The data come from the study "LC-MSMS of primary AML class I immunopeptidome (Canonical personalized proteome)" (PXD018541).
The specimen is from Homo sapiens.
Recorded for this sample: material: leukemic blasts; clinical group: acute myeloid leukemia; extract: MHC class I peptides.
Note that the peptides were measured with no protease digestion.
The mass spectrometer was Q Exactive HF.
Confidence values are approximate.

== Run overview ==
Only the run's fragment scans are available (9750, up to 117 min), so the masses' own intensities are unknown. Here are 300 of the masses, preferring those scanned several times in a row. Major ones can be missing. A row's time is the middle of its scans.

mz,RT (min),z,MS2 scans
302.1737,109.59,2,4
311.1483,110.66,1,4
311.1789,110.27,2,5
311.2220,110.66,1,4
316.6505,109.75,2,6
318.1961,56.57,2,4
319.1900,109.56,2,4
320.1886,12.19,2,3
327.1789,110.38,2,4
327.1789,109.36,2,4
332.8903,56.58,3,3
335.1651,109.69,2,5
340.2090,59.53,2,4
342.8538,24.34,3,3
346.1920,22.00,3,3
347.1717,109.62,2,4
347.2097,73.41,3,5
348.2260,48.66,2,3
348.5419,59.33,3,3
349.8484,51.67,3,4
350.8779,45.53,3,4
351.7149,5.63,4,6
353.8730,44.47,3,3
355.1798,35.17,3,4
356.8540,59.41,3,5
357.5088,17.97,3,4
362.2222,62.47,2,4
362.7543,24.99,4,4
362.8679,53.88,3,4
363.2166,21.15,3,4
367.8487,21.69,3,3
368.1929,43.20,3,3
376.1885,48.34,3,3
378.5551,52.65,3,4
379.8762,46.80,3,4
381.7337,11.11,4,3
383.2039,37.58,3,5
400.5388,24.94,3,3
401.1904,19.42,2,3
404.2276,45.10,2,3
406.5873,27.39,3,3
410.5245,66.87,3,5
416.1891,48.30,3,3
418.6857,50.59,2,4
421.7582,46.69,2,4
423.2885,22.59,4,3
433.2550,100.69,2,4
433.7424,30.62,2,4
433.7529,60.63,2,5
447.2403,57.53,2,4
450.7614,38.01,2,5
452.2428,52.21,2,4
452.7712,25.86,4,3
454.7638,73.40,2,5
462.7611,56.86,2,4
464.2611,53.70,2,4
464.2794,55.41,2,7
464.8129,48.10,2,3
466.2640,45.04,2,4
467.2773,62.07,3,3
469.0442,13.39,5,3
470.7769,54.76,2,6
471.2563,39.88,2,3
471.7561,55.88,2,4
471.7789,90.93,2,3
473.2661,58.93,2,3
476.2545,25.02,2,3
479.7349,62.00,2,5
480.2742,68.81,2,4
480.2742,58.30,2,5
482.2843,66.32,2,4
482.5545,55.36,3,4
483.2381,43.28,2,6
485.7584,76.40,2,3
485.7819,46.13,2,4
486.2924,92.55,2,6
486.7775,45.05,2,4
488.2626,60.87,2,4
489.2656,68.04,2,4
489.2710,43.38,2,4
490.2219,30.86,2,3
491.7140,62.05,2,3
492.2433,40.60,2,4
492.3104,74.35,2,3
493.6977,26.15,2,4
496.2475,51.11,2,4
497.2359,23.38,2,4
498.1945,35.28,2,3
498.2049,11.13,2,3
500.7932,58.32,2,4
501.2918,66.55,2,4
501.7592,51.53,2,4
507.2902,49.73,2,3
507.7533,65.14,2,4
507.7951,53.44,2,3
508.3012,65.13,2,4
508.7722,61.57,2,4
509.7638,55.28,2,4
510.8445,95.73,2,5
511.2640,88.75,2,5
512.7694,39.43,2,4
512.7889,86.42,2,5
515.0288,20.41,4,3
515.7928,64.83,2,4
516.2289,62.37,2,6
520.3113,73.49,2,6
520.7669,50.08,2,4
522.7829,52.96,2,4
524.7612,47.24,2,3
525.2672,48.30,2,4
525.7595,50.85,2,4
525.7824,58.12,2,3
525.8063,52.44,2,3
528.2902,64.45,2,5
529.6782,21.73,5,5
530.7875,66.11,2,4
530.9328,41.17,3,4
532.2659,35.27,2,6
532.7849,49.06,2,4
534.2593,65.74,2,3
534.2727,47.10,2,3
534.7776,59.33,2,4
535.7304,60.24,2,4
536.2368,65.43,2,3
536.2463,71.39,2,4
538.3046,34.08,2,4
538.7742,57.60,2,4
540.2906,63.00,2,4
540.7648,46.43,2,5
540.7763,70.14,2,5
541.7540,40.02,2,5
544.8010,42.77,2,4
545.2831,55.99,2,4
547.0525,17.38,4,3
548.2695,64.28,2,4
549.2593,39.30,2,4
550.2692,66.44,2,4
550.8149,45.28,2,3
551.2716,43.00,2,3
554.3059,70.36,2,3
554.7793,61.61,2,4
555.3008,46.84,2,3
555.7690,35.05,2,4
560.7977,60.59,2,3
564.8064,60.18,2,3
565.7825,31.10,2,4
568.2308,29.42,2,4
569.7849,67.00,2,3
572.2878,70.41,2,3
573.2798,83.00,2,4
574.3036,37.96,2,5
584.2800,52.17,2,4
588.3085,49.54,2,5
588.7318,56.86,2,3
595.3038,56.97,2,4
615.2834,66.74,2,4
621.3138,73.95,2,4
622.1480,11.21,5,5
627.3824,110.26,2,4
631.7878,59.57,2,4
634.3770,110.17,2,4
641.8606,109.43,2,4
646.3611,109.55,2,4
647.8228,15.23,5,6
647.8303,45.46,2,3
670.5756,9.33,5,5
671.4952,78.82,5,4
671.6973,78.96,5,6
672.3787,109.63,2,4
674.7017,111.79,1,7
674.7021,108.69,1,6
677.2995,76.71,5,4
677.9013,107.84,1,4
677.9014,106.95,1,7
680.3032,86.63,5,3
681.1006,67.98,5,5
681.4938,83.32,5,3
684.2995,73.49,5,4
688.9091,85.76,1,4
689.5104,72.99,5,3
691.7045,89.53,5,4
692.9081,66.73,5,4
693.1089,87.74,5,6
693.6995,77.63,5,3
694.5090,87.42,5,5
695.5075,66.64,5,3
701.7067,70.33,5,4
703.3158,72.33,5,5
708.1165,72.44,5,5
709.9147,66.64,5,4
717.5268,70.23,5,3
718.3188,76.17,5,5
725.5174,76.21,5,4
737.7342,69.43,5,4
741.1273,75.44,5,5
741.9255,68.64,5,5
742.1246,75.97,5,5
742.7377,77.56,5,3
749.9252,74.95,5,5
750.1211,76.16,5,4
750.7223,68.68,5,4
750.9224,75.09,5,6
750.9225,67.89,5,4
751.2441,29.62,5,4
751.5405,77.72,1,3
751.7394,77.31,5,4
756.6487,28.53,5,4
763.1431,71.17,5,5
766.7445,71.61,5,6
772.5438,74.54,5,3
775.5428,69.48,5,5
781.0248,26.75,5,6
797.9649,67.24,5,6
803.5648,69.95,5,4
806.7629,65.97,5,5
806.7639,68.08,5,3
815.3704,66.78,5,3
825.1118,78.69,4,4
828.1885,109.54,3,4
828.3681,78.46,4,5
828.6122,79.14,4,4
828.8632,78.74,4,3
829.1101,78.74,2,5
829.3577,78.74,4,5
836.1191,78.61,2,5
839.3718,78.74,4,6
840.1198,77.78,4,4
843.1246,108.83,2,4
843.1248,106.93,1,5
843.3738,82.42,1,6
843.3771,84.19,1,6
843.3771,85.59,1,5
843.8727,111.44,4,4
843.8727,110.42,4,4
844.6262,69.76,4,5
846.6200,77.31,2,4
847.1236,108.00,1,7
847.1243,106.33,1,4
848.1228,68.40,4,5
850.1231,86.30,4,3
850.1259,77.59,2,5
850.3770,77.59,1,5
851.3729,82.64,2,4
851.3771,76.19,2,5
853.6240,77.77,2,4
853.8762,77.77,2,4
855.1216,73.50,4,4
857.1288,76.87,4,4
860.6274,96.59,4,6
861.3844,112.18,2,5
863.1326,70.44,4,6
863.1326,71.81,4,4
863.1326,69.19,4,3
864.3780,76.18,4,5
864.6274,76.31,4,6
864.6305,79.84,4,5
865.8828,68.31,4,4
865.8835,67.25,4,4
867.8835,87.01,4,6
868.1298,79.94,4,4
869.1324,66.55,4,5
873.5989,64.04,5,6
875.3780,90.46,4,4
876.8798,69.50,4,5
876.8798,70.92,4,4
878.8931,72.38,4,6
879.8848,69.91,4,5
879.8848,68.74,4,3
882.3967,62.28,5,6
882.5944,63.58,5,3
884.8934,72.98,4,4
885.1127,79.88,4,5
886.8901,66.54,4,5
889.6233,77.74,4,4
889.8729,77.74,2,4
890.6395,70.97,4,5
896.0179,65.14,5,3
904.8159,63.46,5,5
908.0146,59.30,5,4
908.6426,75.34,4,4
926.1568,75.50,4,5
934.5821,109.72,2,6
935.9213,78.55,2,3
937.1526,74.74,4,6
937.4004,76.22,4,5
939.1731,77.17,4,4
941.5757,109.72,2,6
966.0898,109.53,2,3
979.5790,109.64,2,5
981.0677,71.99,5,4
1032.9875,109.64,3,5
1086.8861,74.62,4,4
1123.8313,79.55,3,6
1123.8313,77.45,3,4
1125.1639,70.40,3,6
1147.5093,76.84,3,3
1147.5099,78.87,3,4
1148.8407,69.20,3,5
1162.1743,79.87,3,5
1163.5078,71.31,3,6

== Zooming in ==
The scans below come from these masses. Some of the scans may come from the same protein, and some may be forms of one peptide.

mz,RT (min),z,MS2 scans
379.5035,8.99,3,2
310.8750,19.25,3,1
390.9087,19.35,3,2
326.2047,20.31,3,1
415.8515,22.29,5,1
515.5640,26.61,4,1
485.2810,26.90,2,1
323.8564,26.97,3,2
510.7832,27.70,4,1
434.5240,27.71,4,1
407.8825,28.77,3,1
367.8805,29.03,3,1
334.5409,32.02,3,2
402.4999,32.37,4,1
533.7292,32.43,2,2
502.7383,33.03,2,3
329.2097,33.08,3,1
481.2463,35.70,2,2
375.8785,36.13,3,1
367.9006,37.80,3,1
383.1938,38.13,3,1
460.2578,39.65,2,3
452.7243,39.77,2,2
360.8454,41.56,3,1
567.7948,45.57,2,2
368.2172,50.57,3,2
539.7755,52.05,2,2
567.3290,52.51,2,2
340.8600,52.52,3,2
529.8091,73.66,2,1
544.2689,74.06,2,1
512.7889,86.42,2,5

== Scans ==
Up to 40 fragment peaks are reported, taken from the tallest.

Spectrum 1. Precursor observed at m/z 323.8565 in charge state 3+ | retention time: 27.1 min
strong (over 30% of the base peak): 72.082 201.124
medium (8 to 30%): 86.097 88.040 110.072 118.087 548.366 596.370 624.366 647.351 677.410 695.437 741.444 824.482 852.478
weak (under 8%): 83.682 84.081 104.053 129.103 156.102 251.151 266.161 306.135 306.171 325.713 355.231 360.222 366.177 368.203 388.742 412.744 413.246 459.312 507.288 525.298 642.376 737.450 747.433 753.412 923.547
Peptide call: DIHKKMVV, very likely, 95%
Protein: Calcineurin subunit B type 1 (PPP3R1, P63098)
Interpreted peaks: 72.082 -> imm. V | 84.081 -> imm. K-NH3 | 86.097 -> imm. L/I | 88.040 -> a1 | 104.053 -> imm. M | 110.072 -> imm. H | 118.087 -> y1 | 201.124 -> a2 | 251.151 -> int IH | 266.161 -> int HK | 366.177 -> b3 | 368.203 -> b6-H2O²⁺ | 525.298 -> int HKKM | 741.444 -> y6 | 753.412 -> b6 | 824.482 -> a7 | 852.478 -> b7

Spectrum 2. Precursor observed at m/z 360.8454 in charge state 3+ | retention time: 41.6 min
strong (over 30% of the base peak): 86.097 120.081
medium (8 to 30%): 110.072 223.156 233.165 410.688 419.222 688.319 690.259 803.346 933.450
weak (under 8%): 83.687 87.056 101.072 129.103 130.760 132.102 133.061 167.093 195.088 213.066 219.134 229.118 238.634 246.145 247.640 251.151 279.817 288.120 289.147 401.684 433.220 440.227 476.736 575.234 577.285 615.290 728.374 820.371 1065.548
Peptide call: FLDQHGHNL, near certain, 99%
Protein: Microtubule-actin cross-linking factor 1, isoforms 1/2/3/4/5 (MACF1, Q9UPN3)
Interpreted peaks: 86.097 -> imm. L/I | 87.056 -> imm. N | 101.072 -> imm. Q | 110.072 -> imm. H | 120.081 -> imm. F | 132.102 -> y1 | 167.093 -> int HG-CO | 195.088 -> int HG | 229.118 -> y2-NH3 | 233.165 -> a2 | 246.145 -> y2 | 289.147 -> y5²⁺ | 401.684 -> y7-H2O²⁺ | 410.688 -> y7²⁺ | 440.227 -> y4 | 577.285 -> y5 | 688.319 -> y6-NH3 | 803.346 -> y7-NH3 | 820.371 -> y7 | 933.450 -> y8

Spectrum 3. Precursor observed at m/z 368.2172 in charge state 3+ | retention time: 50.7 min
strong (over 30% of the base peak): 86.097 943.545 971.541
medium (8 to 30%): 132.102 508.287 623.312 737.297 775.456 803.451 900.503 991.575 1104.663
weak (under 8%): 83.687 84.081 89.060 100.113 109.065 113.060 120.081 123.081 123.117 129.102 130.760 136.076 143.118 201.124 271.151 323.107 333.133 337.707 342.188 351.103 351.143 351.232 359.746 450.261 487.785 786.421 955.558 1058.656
Peptide call: FLRTREPAL, near certain, 99%
Protein: EP300-interacting inhibitor of differentiation 1 (EID1, Q9Y6B2)
Interpreted peaks: 86.097 -> imm. L/I | 120.081 -> imm. F | 132.102 -> y1 | 337.707 -> b5²⁺ | 775.456 -> a6 | 786.421 -> b6-NH3 | 803.451 -> b6 | 900.503 -> b7 | 943.545 -> a8 | 955.558 -> y8 | 971.541 -> b8

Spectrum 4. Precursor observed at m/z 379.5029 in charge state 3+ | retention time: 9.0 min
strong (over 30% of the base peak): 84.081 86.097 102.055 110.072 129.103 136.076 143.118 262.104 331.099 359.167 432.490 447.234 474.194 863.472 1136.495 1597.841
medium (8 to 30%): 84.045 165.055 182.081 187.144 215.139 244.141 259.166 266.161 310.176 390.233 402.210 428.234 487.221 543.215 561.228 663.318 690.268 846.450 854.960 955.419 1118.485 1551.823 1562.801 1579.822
Peptide call: RSDDSEHKY, near certain, 99%
Protein: Protein O-mannosyl-transferase 1 (POMT1, Q9Y6A1)
Interpreted peaks: 84.045 -> imm. E-H2O | 84.081 -> imm. K-NH3 | 102.055 -> imm. E | 110.072 -> imm. H | 136.076 -> imm. Y | 182.081 -> y1 | 244.141 -> b2 | 310.176 -> y2 | 359.167 -> b3 | 447.234 -> y3 | 474.194 -> b4 | 543.215 -> b5-H2O | 561.228 -> b5 | 690.268 -> b6 | 955.419 -> b8 | 1136.495 -> prec

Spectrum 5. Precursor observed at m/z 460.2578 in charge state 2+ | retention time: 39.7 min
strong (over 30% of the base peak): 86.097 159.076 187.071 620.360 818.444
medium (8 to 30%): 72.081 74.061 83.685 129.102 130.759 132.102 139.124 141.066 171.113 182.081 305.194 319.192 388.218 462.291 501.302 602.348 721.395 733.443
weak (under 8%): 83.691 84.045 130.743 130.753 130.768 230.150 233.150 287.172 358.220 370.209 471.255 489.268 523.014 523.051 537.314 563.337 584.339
Peptide call: GEIGTKTTL, near certain, 99%
Protein: RuvB-like 1 (RUVBL1, Q9Y265)
Interpreted peaks: 74.061 -> imm. T | 84.045 -> imm. E-H2O | 86.097 -> imm. L/I | 132.102 -> y1 | 159.076 -> a2 | 171.113 -> int IG | 187.071 -> b2 | 230.150 -> int TK | 233.150 -> y2 | 287.172 -> int GTK | 358.220 -> y7-H2O²⁺ | 388.218 -> int GTKT | 462.291 -> y4 | 563.337 -> y5 | 602.348 -> y6-H2O | 620.360 -> y6 | 733.443 -> y7

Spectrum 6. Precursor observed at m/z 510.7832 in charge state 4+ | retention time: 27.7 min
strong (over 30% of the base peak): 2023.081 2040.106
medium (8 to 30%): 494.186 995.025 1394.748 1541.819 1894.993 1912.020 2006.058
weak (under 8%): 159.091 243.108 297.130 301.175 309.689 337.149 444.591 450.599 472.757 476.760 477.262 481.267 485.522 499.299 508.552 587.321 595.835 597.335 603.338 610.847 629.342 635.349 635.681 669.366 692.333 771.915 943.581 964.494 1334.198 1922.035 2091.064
Peptide call: KNQKFGFGGKKKGSKWNT, very likely, 90%
Protein: Probable rRNA-processing protein EBP2 (EBNA1BP2, Q99848)
Interpreted peaks: 159.091 -> imm. W | 499.299 -> b4 | 587.321 -> y11-NH3²⁺ | 595.835 -> y11²⁺ | 610.847 -> b11²⁺ | 629.342 -> b5-NH3 | 669.366 -> y12²⁺ | 692.333 -> y6 | 964.494 -> b9 | 1394.748 -> y13 | 1541.819 -> y14 | 1894.993 -> y17-NH3 | 1912.020 -> y17 | 2040.106 -> prec

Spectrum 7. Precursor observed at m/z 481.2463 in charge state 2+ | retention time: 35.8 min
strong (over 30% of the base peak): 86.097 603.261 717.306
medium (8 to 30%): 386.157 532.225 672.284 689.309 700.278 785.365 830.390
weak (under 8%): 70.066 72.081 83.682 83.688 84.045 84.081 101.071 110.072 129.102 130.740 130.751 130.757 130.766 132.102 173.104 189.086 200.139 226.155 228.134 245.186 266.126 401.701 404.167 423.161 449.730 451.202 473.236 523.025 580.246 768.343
Peptide call: HEHQANLL, near certain, 99%
Protein: Splicing factor, proline- and glutamine-rich (SFPQ, P23246)
Interpreted peaks: 84.045 -> imm. E-H2O | 86.097 -> imm. L/I | 101.071 -> imm. Q | 110.072 -> imm. H | 132.102 -> y1 | 200.139 -> int NL-CO | 228.134 -> int NL | 245.186 -> y2 | 266.126 -> int HQ | 386.157 -> b3-H2O | 404.167 -> b3 | 451.202 -> int HQAN | 532.225 -> b4 | 603.261 -> b5 | 689.309 -> a6 | 700.278 -> b6-NH3 | 717.306 -> b6 | 830.390 -> b7

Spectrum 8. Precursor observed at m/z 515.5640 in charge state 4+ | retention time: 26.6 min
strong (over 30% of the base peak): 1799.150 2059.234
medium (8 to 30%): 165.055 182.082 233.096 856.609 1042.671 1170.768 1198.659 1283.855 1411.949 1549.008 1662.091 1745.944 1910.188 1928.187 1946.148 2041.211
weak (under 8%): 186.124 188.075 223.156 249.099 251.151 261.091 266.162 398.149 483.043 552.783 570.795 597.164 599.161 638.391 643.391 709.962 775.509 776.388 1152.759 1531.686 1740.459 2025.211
Peptide call: MEHIHKLKADKARKKLL, near certain, 99%
Protein: Large ribosomal subunit protein eL19 (RPL19, P84098)
Interpreted peaks: 223.156 -> int HI-CO | 233.096 -> a2 | 251.151 -> int HI | 261.091 -> b2 | 266.162 -> int HK | 398.149 -> b3 | 776.388 -> b6 | 856.609 -> y7 | 1042.671 -> y9 | 1152.759 -> y10-H2O | 1170.768 -> y10 | 1283.855 -> y11 | 1411.949 -> y12 | 1549.008 -> y13 | 1662.091 -> y14 | 1799.150 -> y15 | 1910.188 -> y16-H2O | 1928.187 -> y16 | 2059.234 -> prec

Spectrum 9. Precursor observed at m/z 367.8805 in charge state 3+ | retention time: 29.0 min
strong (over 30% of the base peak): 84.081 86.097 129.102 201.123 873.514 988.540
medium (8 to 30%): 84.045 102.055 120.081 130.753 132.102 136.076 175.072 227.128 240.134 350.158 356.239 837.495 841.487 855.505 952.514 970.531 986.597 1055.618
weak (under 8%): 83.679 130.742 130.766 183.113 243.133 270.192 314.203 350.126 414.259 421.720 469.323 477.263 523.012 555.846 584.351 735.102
Peptide call: DIRAKEKEL, near certain, 99%
Protein: Ribosomal RNA processing protein 36 homolog (RRP36, Q96EU6)
Interpreted peaks: 84.045 -> imm. E-H2O | 84.081 -> imm. K-NH3 | 86.097 -> imm. L/I | 102.055 -> imm. E | 132.102 -> y1 | 201.123 -> a2 | 243.133 -> y2-H2O | 270.192 -> int IR | 356.239 -> int RAK | 469.323 -> int IRAK | 584.351 -> b5 | 841.487 -> b7 | 855.505 -> y7-H2O | 873.514 -> y7 | 952.514 -> b8-H2O | 970.531 -> b8 | 986.597 -> y8

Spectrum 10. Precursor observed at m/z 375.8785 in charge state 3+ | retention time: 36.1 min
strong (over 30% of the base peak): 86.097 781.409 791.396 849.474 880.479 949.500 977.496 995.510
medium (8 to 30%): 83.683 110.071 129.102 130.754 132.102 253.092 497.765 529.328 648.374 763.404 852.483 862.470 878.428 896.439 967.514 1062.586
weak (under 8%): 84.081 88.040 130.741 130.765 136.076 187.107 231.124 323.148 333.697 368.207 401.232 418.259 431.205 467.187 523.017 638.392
Peptide call: RLMKHDVNL, near certain, 99%
Protein: Pre-mRNA-processing-splicing factor 8 (PRPF8, Q6P2Q9)
Interpreted peaks: 84.081 -> imm. K-NH3 | 86.097 -> imm. L/I | 88.040 -> imm. D | 110.071 -> imm. H | 132.102 -> y1 | 253.092 -> int HD | 333.697 -> b5²⁺ | 401.232 -> b3 | 497.765 -> b8²⁺ | 529.328 -> b4 | 648.374 -> b5-H2O | 763.404 -> b6-H2O | 781.409 -> b6 | 852.483 -> a7 | 862.470 -> b7-H2O | 880.479 -> b7 | 977.496 -> b8-NH3

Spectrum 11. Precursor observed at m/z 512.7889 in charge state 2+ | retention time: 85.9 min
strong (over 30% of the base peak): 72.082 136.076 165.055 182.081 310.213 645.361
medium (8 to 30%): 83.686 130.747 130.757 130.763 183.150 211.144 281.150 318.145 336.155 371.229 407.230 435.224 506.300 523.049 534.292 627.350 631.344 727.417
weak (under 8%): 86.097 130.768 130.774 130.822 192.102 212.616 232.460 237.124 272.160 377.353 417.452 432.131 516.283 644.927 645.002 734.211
Peptide call: YTAVVPLVY, near certain, 99%
Protein: Immunoglobulin J chain (JCHAIN, P01591)
Interpreted peaks: 72.082 -> imm. V | 86.097 -> imm. L/I | 136.076 -> imm. Y | 182.081 -> y1 | 183.150 -> int PL-CO | 211.144 -> int PL | 237.124 -> a2 | 272.160 -> int TAV | 281.150 -> y2 | 310.213 -> int VPL | 318.145 -> b3-H2O | 336.155 -> b3 | 371.229 -> int TAVV | 407.230 -> a4 | 435.224 -> b4 | 506.300 -> a5 | 516.283 -> b5-H2O | 534.292 -> b5 | 631.344 -> b6

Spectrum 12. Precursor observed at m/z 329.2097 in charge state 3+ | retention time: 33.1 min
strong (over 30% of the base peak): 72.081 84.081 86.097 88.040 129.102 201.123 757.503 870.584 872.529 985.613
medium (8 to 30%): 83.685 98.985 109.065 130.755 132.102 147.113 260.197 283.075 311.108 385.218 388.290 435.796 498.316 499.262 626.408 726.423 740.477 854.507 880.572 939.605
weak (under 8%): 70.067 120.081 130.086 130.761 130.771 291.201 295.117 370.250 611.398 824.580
Peptide call: DLRNVKKL, near certain, 99%
Protein: Integrin beta-2 (ITGB2, P05107)
Interpreted peaks: 72.081 -> imm. V | 84.081 -> imm. K-NH3 | 86.097 -> imm. L/I | 88.040 -> a1 | 132.102 -> y1 | 201.123 -> a2 | 260.197 -> y2 | 385.218 -> b3 | 388.290 -> y3 | 435.796 -> y7²⁺ | 498.316 -> int RNVK | 499.262 -> b4 | 726.423 -> b6 | 740.477 -> y6-NH3 | 757.503 -> y6 | 870.584 -> y7 | 985.613 -> prec

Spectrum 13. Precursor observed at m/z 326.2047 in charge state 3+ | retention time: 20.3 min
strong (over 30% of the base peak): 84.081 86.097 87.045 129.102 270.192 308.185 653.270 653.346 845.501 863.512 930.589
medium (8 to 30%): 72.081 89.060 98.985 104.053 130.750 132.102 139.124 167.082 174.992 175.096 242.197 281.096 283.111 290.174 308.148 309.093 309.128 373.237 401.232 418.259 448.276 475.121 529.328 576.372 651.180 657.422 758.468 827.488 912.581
Peptide call: RIMKKTSL, near certain, 99%
Protein: Centrin-1 (CETN1, Q12798) (or a close relative)
Interpreted peaks: 84.081 -> imm. K-NH3 | 86.097 -> imm. L/I | 104.053 -> imm. M | 132.102 -> y1 | 242.197 -> a2 | 270.192 -> b2 | 373.237 -> a3 | 401.232 -> b3 | 448.276 -> y4 | 529.328 -> b4 | 576.372 -> y5 | 657.422 -> b5 | 758.468 -> b6 | 827.488 -> b7-H2O | 845.501 -> b7

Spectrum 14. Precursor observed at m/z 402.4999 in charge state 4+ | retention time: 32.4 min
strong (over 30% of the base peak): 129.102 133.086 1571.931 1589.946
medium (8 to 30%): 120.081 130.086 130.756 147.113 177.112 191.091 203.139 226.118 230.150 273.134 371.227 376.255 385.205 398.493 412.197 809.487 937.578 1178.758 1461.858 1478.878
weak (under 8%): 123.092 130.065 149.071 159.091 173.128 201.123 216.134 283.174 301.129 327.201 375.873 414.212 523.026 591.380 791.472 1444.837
Peptide call: KNWLKKFASKTKK, near certain, 99%
Protein: Putative ribosome-binding factor A, mitochondrial (RBFA, Q8N0V3)
Interpreted peaks: 120.081 -> imm. F | 129.102 -> y1-H2O | 130.086 -> y1-NH3 | 147.113 -> y1 | 159.091 -> imm. W | 226.118 -> b2-NH3 | 376.255 -> y3 | 412.197 -> b3-NH3 | 414.212 -> int NWL | 591.380 -> y5 | 791.472 -> y7-H2O | 809.487 -> y7 | 937.578 -> y8 | 1178.758 -> y10 | 1461.858 -> y12-NH3 | 1478.878 -> y12

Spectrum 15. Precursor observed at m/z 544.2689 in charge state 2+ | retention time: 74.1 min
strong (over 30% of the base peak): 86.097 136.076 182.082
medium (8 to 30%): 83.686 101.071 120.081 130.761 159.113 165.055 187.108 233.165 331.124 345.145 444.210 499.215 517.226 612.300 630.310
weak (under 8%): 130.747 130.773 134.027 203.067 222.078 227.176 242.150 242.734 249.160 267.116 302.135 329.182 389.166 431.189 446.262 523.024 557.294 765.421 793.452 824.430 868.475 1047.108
Peptide call: SVDSQILYY, near certain, 99%
Protein: GPI-anchor transamidase component PIGS (PIGS, Q96S52)
Interpreted peaks: 86.097 -> imm. L/I | 101.071 -> imm. Q | 136.076 -> imm. Y | 159.113 -> a2 | 182.082 -> y1 | 187.108 -> b2 | 203.067 -> int DS | 227.176 -> int IL | 242.150 -> int QI | 302.135 -> b3 | 329.182 -> int SQI | 331.124 -> int DSQ | 345.145 -> y2 | 389.166 -> b4 | 444.210 -> int DSQI | 499.215 -> b5-H2O | 517.226 -> b5 | 612.300 -> b6-H2O | 630.310 -> b6

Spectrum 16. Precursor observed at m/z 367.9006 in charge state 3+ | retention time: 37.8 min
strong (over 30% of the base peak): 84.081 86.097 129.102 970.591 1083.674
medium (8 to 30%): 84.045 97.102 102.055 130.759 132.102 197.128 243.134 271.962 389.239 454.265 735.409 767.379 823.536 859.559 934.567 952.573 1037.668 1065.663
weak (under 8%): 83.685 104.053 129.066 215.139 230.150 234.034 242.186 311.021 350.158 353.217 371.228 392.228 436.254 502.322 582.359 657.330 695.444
Peptide call: EIKTKIKEL, likely, 75% or ELKTKIEKL, long shot, 20%
Different peptides fit this precursor.
Protein: Heat shock protein 105 kDa (HSPH1, Q92598), if the peptide is right
Interpreted peaks (top candidate): 84.045 -> imm. E-H2O | 84.081 -> imm. K-NH3 | 86.097 -> imm. L/I | 102.055 -> a1 | 132.102 -> y1 | 215.139 -> a2 | 230.150 -> int KT | 242.186 -> int IK | 243.134 -> b2 | 353.217 -> b3-H2O | 371.228 -> b3 | 389.239 -> y3 | 454.265 -> b4-H2O | 502.322 -> y4 | 582.359 -> b5-H2O | 695.444 -> b6-H2O | 823.536 -> b7-H2O | 859.559 -> y7 | 952.573 -> b8-H2O | 970.591 -> b8

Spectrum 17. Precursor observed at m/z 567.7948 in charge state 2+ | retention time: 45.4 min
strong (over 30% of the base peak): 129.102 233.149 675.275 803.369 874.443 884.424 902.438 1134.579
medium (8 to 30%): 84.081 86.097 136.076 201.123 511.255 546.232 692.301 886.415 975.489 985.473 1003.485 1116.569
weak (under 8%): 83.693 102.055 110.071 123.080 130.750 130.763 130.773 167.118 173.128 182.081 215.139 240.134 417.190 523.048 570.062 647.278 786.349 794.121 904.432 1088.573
Peptide call: REMEEKVTL, near certain, 99%
Protein: Serine/threonine-protein kinase Nek9 (NEK9, Q8TD19)
Interpreted peaks: 84.081 -> imm. K-NH3 | 86.097 -> imm. L/I | 102.055 -> imm. E | 173.128 -> int VT-CO | 201.123 -> int VT | 215.139 -> y2-H2O | 233.149 -> y2 | 417.190 -> b3 | 546.232 -> b4 | 647.278 -> a5 | 675.275 -> b5 | 786.349 -> b6-NH3 | 803.369 -> b6 | 874.443 -> a7 | 884.424 -> b7-H2O | 902.438 -> b7 | 975.489 -> a8 | 985.473 -> b8-H2O | 1003.485 -> b8 | 1134.579 -> prec

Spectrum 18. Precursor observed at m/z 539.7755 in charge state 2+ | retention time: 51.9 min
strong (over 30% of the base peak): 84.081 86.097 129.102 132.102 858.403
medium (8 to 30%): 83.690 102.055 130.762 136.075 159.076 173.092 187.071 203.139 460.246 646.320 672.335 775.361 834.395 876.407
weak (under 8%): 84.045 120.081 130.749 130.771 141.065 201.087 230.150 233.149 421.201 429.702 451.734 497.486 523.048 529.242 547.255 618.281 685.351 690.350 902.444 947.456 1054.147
Peptide call: GETKMVETAL, near certain, 99%
Protein: Immunoglobulin J chain (JCHAIN, P01591)
Interpreted peaks: 84.045 -> imm. E-H2O | 84.081 -> imm. K-NH3 | 86.097 -> imm. L/I | 102.055 -> imm. E | 132.102 -> y1 | 159.076 -> a2 | 173.092 -> int TA | 187.071 -> b2 | 203.139 -> y2 | 230.150 -> int TK | 429.702 -> b8-H2O²⁺ | 529.242 -> b5-H2O | 547.255 -> b5 | 646.320 -> b6 | 775.361 -> b7 | 858.403 -> b8-H2O | 876.407 -> b8 | 947.456 -> b9

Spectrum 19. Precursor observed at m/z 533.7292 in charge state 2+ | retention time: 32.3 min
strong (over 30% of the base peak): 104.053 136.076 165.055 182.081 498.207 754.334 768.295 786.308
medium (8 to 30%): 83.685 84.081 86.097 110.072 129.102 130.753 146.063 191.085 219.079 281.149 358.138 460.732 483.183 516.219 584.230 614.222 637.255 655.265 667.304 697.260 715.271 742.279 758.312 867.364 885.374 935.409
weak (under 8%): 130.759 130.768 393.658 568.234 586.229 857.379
Peptide call: MSEEHTAVY, near certain, 99%
Protein: WD repeat-containing protein 81 (WDR81, Q562E7)
Interpreted peaks: 104.053 -> imm. M | 110.072 -> imm. H | 136.076 -> imm. Y | 182.081 -> y1 | 191.085 -> a2 | 219.079 -> b2 | 281.149 -> y2 | 358.138 -> b6²⁺ | 393.658 -> b7²⁺ | 483.183 -> int SEEH | 586.229 -> a5 | 614.222 -> b5 | 697.260 -> b6-H2O | 715.271 -> b6 | 758.312 -> a7 | 768.295 -> b7-H2O | 786.308 -> b7 | 857.379 -> a8 | 867.364 -> b8-H2O | 885.374 -> b8 | 935.409 -> y8

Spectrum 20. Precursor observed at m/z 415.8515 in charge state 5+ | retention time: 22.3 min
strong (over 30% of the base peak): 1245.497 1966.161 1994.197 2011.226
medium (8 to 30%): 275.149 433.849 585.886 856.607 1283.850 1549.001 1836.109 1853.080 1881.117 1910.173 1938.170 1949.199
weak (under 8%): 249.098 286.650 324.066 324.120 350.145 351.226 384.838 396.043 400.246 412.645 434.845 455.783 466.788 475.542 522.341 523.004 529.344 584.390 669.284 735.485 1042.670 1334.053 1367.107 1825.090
Against scan 8, this peptide measures about 15.99 Da heavier. The peaks in common include scan 8's y7, y9, y11 and y13.
Peptide call: M(ox)EHIHKLKADKARKKLL, very likely, 85% or other, long shot, 15%
Protein: Large ribosomal subunit protein eL19 (RPL19, P84098)
Interpreted peaks: 350.145 -> b3-CH4SO | 585.886 -> y10²⁺ | 856.607 -> y7 | 1042.670 -> y9 | 1283.850 -> y11 | 1549.001 -> y13 | 1910.173 -> y16-H2O

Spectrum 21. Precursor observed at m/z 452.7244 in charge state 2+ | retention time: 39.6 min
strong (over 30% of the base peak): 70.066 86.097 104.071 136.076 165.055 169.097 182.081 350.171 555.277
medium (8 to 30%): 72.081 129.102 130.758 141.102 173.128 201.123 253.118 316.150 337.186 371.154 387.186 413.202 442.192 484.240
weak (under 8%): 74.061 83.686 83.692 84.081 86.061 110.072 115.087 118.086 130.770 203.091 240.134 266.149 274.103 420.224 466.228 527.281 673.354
Peptide call: ISDAPAPAY, near certain, 99%
Protein: Receptor expression-enhancing protein 4 (REEP4, Q9H6H4)
Interpreted peaks: 70.066 -> imm. P | 86.097 -> imm. L/I | 136.076 -> imm. Y | 141.102 -> int AP-CO | 169.097 -> int AP | 173.128 -> a2 | 182.081 -> y1 | 201.123 -> b2 | 240.134 -> int APA | 253.118 -> y2 | 266.149 -> int PAP | 274.103 -> int SDA | 316.150 -> b3 | 337.186 -> int APAP | 350.171 -> y3 | 371.154 -> int SDAP | 387.186 -> b4 | 466.228 -> b5-H2O | 484.240 -> b5 | 527.281 -> a6 | 555.277 -> b6

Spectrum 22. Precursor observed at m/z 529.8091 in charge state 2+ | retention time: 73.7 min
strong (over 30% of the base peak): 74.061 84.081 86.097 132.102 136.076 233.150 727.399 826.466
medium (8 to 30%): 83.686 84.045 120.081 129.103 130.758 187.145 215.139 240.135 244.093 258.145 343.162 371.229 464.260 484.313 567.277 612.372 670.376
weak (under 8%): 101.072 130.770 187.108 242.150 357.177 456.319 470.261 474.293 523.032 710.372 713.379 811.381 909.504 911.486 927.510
Peptide call: KEIIQDVTL, near certain, 99%
Protein: RuvB-like 1 (RUVBL1, Q9Y265)
Interpreted peaks: 74.061 -> imm. T | 84.045 -> imm. E-H2O | 84.081 -> imm. K-NH3 | 86.097 -> imm. L/I | 101.072 -> imm. Q | 132.102 -> y1 | 215.139 -> y2-H2O | 233.150 -> y2 | 240.135 -> b2-H2O | 242.150 -> int IQ | 244.093 -> int QD | 258.145 -> b2 | 343.162 -> int QDV | 357.177 -> int IQD | 371.229 -> b3 | 456.319 -> a4 | 464.260 -> b8²⁺ | 470.261 -> int IIQD | 484.313 -> b4 | 612.372 -> b5 | 670.376 -> y6-H2O | 710.372 -> b6-NH3 | 727.399 -> b6 | 826.466 -> b7 | 909.504 -> b8-H2O | 927.510 -> b8

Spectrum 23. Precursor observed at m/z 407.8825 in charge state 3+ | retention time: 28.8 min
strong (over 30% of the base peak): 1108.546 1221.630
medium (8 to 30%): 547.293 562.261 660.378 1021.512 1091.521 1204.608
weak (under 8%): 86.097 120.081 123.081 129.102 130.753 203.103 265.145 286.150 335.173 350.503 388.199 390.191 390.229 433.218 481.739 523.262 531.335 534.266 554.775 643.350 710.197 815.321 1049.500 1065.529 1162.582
Peptide call: REFEERRSL, near certain, 99%
Protein: U3 small nucleolar RNA-associated protein 14 homolog A (UTP14A, Q9BVJ6)
Interpreted peaks: 86.097 -> imm. L/I | 120.081 -> imm. F | 286.150 -> b2 | 433.218 -> b3 | 531.335 -> y4 | 534.266 -> a4 | 562.261 -> b4 | 643.350 -> y5-NH3 | 660.378 -> y5 | 1065.529 -> y8 | 1221.630 -> prec

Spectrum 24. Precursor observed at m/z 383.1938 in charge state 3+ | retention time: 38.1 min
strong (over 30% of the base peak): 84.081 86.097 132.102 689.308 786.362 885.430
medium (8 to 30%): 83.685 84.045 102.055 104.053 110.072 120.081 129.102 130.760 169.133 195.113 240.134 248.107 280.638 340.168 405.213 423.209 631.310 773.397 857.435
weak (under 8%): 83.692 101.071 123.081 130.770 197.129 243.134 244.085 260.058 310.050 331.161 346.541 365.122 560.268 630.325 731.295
Peptide call: REHHEPVMI, near certain, 99%
Protein: Death-associated protein kinase 1 (DAPK1, P53355)
Interpreted peaks: 84.045 -> imm. E-H2O | 86.097 -> imm. L/I | 102.055 -> imm. E | 104.053 -> imm. M | 110.072 -> imm. H | 132.102 -> y1 | 169.133 -> int PV-CO | 197.129 -> int PV | 280.638 -> b4²⁺ | 331.161 -> y8³⁺ | 423.209 -> b3 | 560.268 -> b4 | 689.308 -> b5 | 786.362 -> b6 | 857.435 -> a7 | 885.430 -> b7

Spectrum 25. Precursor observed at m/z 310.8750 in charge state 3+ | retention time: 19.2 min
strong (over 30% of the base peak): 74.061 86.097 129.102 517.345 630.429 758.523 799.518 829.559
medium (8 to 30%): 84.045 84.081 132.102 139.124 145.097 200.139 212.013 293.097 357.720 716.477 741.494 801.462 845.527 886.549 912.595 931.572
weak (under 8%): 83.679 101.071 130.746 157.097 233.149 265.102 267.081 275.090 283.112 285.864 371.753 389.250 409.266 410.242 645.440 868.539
Peptide call: TAKLKRTL, near certain, 99%
Protein: Prostate tumor-overexpressed gene 1 protein (PTOV1, Q86YD1)
Interpreted peaks: 74.061 -> a1 | 84.081 -> imm. K-NH3 | 86.097 -> imm. L/I | 132.102 -> y1 | 145.097 -> a2 | 200.139 -> int AK | 233.149 -> y2 | 389.250 -> y3 | 517.345 -> y4 | 630.429 -> y5 | 741.494 -> y6-NH3 | 758.523 -> y6 | 799.518 -> b7 | 829.559 -> y7

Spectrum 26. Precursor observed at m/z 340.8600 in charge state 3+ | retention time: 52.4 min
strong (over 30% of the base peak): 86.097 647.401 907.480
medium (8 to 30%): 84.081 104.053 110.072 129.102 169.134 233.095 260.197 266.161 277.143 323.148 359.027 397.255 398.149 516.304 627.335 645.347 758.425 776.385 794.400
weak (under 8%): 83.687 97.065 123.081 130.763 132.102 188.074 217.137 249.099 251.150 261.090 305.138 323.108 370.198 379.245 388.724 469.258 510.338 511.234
Peptide call: LMEHIHKL, near certain, 99%
Protein: Large ribosomal subunit protein eL19 (RPL19, P84098)
Interpreted peaks: 84.081 -> imm. K-NH3 | 86.097 -> imm. L/I | 104.053 -> imm. M | 110.072 -> imm. H | 132.102 -> y1 | 217.137 -> a2 | 233.095 -> int ME-CO | 251.150 -> int HI | 260.197 -> y2 | 261.090 -> int ME | 266.161 -> int HK | 379.245 -> y3-H2O | 388.724 -> y6²⁺ | 397.255 -> y3 | 398.149 -> int MEH | 510.338 -> y4 | 511.234 -> b4 | 516.304 -> int HIHK | 647.401 -> y5 | 758.425 -> y6-H2O | 907.480 -> y7

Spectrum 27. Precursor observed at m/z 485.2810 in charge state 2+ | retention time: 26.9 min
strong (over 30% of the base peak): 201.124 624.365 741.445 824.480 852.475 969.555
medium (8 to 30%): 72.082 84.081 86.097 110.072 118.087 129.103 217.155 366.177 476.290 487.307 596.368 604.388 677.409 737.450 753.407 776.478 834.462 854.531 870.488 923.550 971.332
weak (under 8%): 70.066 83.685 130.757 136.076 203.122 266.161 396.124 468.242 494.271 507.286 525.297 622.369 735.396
The same neutral mass as scan 1, at another charge and at about the same time. Shared peaks include scan 1's b3, b6, b7, y1 and y6.
Peptide call: DIHKKMVV, near certain, 99%
Protein: Calcineurin subunit B type 1 (PPP3R1, P63098)
Interpreted peaks: 72.082 -> imm. V | 84.081 -> imm. K-NH3 | 86.097 -> imm. L/I | 110.072 -> imm. H | 118.087 -> y1 | 201.124 -> a2 | 217.155 -> y2 | 266.161 -> int HK | 366.177 -> b3 | 476.290 -> y4 | 487.307 -> int KKMV | 494.271 -> b4 | 525.297 -> int HKKM | 604.388 -> y5 | 622.369 -> b5 | 735.396 -> b6-H2O | 741.445 -> y6 | 753.407 -> b6 | 824.480 -> a7 | 834.462 -> b7-H2O | 852.475 -> b7 | 854.531 -> y7 | 969.555 -> prec

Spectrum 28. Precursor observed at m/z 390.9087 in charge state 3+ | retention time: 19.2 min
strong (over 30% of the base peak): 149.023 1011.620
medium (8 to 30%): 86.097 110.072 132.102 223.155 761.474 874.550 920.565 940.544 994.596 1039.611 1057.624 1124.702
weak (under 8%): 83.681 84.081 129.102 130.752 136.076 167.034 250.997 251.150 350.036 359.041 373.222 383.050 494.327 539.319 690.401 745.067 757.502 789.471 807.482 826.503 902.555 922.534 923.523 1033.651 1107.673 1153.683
Peptide call: HIYKRKNVL, near certain, 99%
Protein: DGAT1/2-independent enzyme synthesizing storage lipids (TMEM68, Q96MH6)
Interpreted peaks: 84.081 -> imm. K-NH3 | 86.097 -> imm. L/I | 110.072 -> imm. H | 132.102 -> y1 | 136.076 -> imm. Y | 223.155 -> a2 | 251.150 -> b2 | 757.502 -> y6 | 826.503 -> b6 | 920.565 -> y7 | 922.534 -> b7-H2O | 923.523 -> b7-NH3 | 940.544 -> b7 | 1011.620 -> a8 | 1033.651 -> y8 | 1039.611 -> b8

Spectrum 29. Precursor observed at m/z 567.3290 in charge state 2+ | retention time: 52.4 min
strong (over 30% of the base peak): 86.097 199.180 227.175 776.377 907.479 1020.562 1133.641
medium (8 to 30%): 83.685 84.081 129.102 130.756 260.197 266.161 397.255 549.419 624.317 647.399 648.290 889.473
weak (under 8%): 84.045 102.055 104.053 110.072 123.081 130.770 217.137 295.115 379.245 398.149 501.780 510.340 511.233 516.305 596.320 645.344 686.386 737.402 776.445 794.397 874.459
Compared with scan 26, the neutral mass is about 113.09 Da heavier. The peaks in common include scan 26's y2, y3, y4, y5 and y7. Shifted by that mass: scan 26's b4 to 624.317 (b5 here).
Peptide call: ILMEHIHKL, near certain, 99%
Protein: Large ribosomal subunit protein eL19 (RPL19, P84098)
Interpreted peaks: 84.045 -> imm. E-H2O | 84.081 -> imm. K-NH3 | 86.097 -> imm. L/I | 102.055 -> imm. E | 104.053 -> imm. M | 110.072 -> imm. H | 199.180 -> a2 | 227.175 -> b2 | 260.197 -> y2 | 266.161 -> int HK | 379.245 -> y3-H2O | 397.255 -> y3 | 398.149 -> int MEH | 501.780 -> b8²⁺ | 510.340 -> y4 | 511.233 -> int LMEH | 516.305 -> int HIHK | 596.320 -> a5 | 624.317 -> b5 | 647.399 -> y5 | 737.402 -> b6 | 776.445 -> y6 | 874.459 -> b7 | 889.473 -> y7-H2O | 907.479 -> y7 | 1020.562 -> y8

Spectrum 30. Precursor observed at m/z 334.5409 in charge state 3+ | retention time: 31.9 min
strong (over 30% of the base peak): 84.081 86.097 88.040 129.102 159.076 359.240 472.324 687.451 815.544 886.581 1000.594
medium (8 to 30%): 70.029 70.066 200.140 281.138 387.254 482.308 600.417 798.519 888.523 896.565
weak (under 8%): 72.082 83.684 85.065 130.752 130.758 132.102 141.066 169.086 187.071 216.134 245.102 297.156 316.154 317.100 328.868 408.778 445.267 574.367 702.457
Peptide call: DAKSKIRAL, near certain, 99%
Protein: Heat shock protein 105 kDa (HSPH1, Q92598)
Interpreted peaks: 84.081 -> imm. K-NH3 | 86.097 -> imm. L/I | 88.040 -> a1 | 132.102 -> y1 | 159.076 -> a2 | 187.071 -> b2 | 200.140 -> int AK | 216.134 -> int KS | 297.156 -> b3-H2O | 328.868 -> prec-NH3³⁺ | 359.240 -> y3 | 472.324 -> y4 | 600.417 -> y5 | 687.451 -> y6 | 798.519 -> y7-NH3 | 815.544 -> y7 | 886.581 -> y8

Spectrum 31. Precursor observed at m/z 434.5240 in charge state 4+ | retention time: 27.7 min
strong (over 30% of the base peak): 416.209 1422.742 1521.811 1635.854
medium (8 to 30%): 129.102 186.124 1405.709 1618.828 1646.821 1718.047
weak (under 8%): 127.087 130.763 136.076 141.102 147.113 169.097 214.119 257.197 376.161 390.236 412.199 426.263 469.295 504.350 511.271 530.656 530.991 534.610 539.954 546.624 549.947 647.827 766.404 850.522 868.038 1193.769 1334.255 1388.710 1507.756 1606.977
Against scan 14, the neutral mass is about 128.10 Da heavier. The peaks in common include that scan's y1. Moved by the same mass: scan 14's y3 to 504.350 (y4 here), y12 to 1606.977 (y13 here).
Peptide call: KNWLKKFASKTKKK, very likely, 90%
Protein: Putative ribosome-binding factor A, mitochondrial (RBFA, Q8N0V3)
Interpreted peaks: 129.102 -> y1-H2O | 147.113 -> y1 | 257.197 -> y2-H2O | 412.199 -> b3-NH3 | 469.295 -> y8²⁺ | 504.350 -> y4 | 868.038 -> prec²⁺ | 1193.769 -> y10 | 1606.977 -> y13

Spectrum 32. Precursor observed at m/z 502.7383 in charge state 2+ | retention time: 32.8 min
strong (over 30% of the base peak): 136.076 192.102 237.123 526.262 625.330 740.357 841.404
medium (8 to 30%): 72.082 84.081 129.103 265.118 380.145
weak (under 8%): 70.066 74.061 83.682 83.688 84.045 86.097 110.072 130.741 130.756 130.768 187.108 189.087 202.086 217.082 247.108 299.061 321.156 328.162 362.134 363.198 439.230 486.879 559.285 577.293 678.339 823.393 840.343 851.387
Peptide call: YTDVSTRY, near certain, 99%
Protein: Thioredoxin-related transmembrane protein 2 (TMX2, Q9Y320)
Interpreted peaks: 72.082 -> imm. V | 74.061 -> imm. T | 136.076 -> imm. Y | 187.108 -> int VS | 189.087 -> int ST | 217.082 -> int TD | 237.123 -> a2 | 247.108 -> b2-H2O | 265.118 -> b2 | 321.156 -> y2-NH3 | 362.134 -> b3-H2O | 380.145 -> b3 | 439.230 -> y3 | 526.262 -> y4 | 625.330 -> y5 | 740.357 -> y6 | 823.393 -> b7 | 841.404 -> y7

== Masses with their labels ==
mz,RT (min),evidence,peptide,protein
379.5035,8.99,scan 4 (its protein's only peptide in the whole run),RSDDSEHKY,POMT1 (rests on one peptide)
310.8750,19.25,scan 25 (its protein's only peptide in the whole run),TAKLKRTL,PTOV1 (rests on one peptide)
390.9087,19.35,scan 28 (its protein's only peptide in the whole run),HIYKRKNVL,TMEM68 (rests on one peptide)
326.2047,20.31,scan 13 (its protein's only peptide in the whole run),RIMKKTSL,CETN1 (or a close relative) (rests on one peptide)
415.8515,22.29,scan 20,M(ox)EHIHKLKADKARKKLL,RPL19
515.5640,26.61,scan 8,MEHIHKLKADKARKKLL,RPL19
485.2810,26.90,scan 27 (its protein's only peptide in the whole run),DIHKKMVV,PPP3R1 (rests on one peptide)
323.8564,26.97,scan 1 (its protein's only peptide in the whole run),DIHKKMVV,PPP3R1 (rests on one peptide)
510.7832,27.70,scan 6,KNQKFGFGGKKKGSKWNT,EBNA1BP2
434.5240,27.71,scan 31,KNWLKKFASKTKKK,RBFA
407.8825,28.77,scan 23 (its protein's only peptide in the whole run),REFEERRSL,UTP14A (rests on one peptide)
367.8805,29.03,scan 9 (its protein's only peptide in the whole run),DIRAKEKEL,RRP36 (rests on one peptide)
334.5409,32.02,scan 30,DAKSKIRAL,HSPH1
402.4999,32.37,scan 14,KNWLKKFASKTKK,RBFA
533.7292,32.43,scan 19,MSEEHTAVY,WDR81
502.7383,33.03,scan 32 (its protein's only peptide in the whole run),YTDVSTRY,TMX2 (rests on one peptide)
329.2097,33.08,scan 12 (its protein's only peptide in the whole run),DLRNVKKL,ITGB2 (rests on one peptide)
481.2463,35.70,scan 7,HEHQANLL,SFPQ
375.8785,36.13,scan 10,RLMKHDVNL,PRPF8
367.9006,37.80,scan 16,EIKTKIKEL (uncertain),"HSPH1, if the peptide is right"
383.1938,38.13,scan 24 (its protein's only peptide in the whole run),REHHEPVMI,DAPK1 (rests on one peptide)
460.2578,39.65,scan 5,GEIGTKTTL,RUVBL1
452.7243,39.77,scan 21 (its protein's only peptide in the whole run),ISDAPAPAY,REEP4 (rests on one peptide)
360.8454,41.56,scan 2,FLDQHGHNL,MACF1
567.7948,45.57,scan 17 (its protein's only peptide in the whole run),REMEEKVTL,NEK9 (rests on one peptide)
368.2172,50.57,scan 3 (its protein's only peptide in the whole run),FLRTREPAL,EID1 (rests on one peptide)
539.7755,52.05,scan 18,GETKMVETAL,JCHAIN
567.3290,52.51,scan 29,ILMEHIHKL,RPL19
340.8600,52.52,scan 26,LMEHIHKL,RPL19
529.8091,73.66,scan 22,KEIIQDVTL,RUVBL1
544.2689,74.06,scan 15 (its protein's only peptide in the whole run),SVDSQILYY,PIGS (rests on one peptide)
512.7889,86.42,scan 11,YTAVVPLVY,JCHAIN

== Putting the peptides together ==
- Scans 5 and 22: 2 peptides of RuvB-like 1 (RUVBL1, Q9Y265). These scans cover residues 232-240 and 395-403 of its 456 residues.
- Scans 8, 20, 26 and 29: 3 peptides of Large ribosomal subunit protein eL19 (RPL19, P84098). These scans cover residues 137-155 of its 196 residues.
- Scans 11 and 18: 2 peptides of Immunoglobulin J chain (JCHAIN, P01591). These scans cover residues 132-140 and 142-151 of its 159 residues.
- Scans 14 and 31: 2 peptides of Putative ribosome-binding factor A, mitochondrial (RBFA, Q8N0V3). These scans cover residues 42-55 of its 343 residues.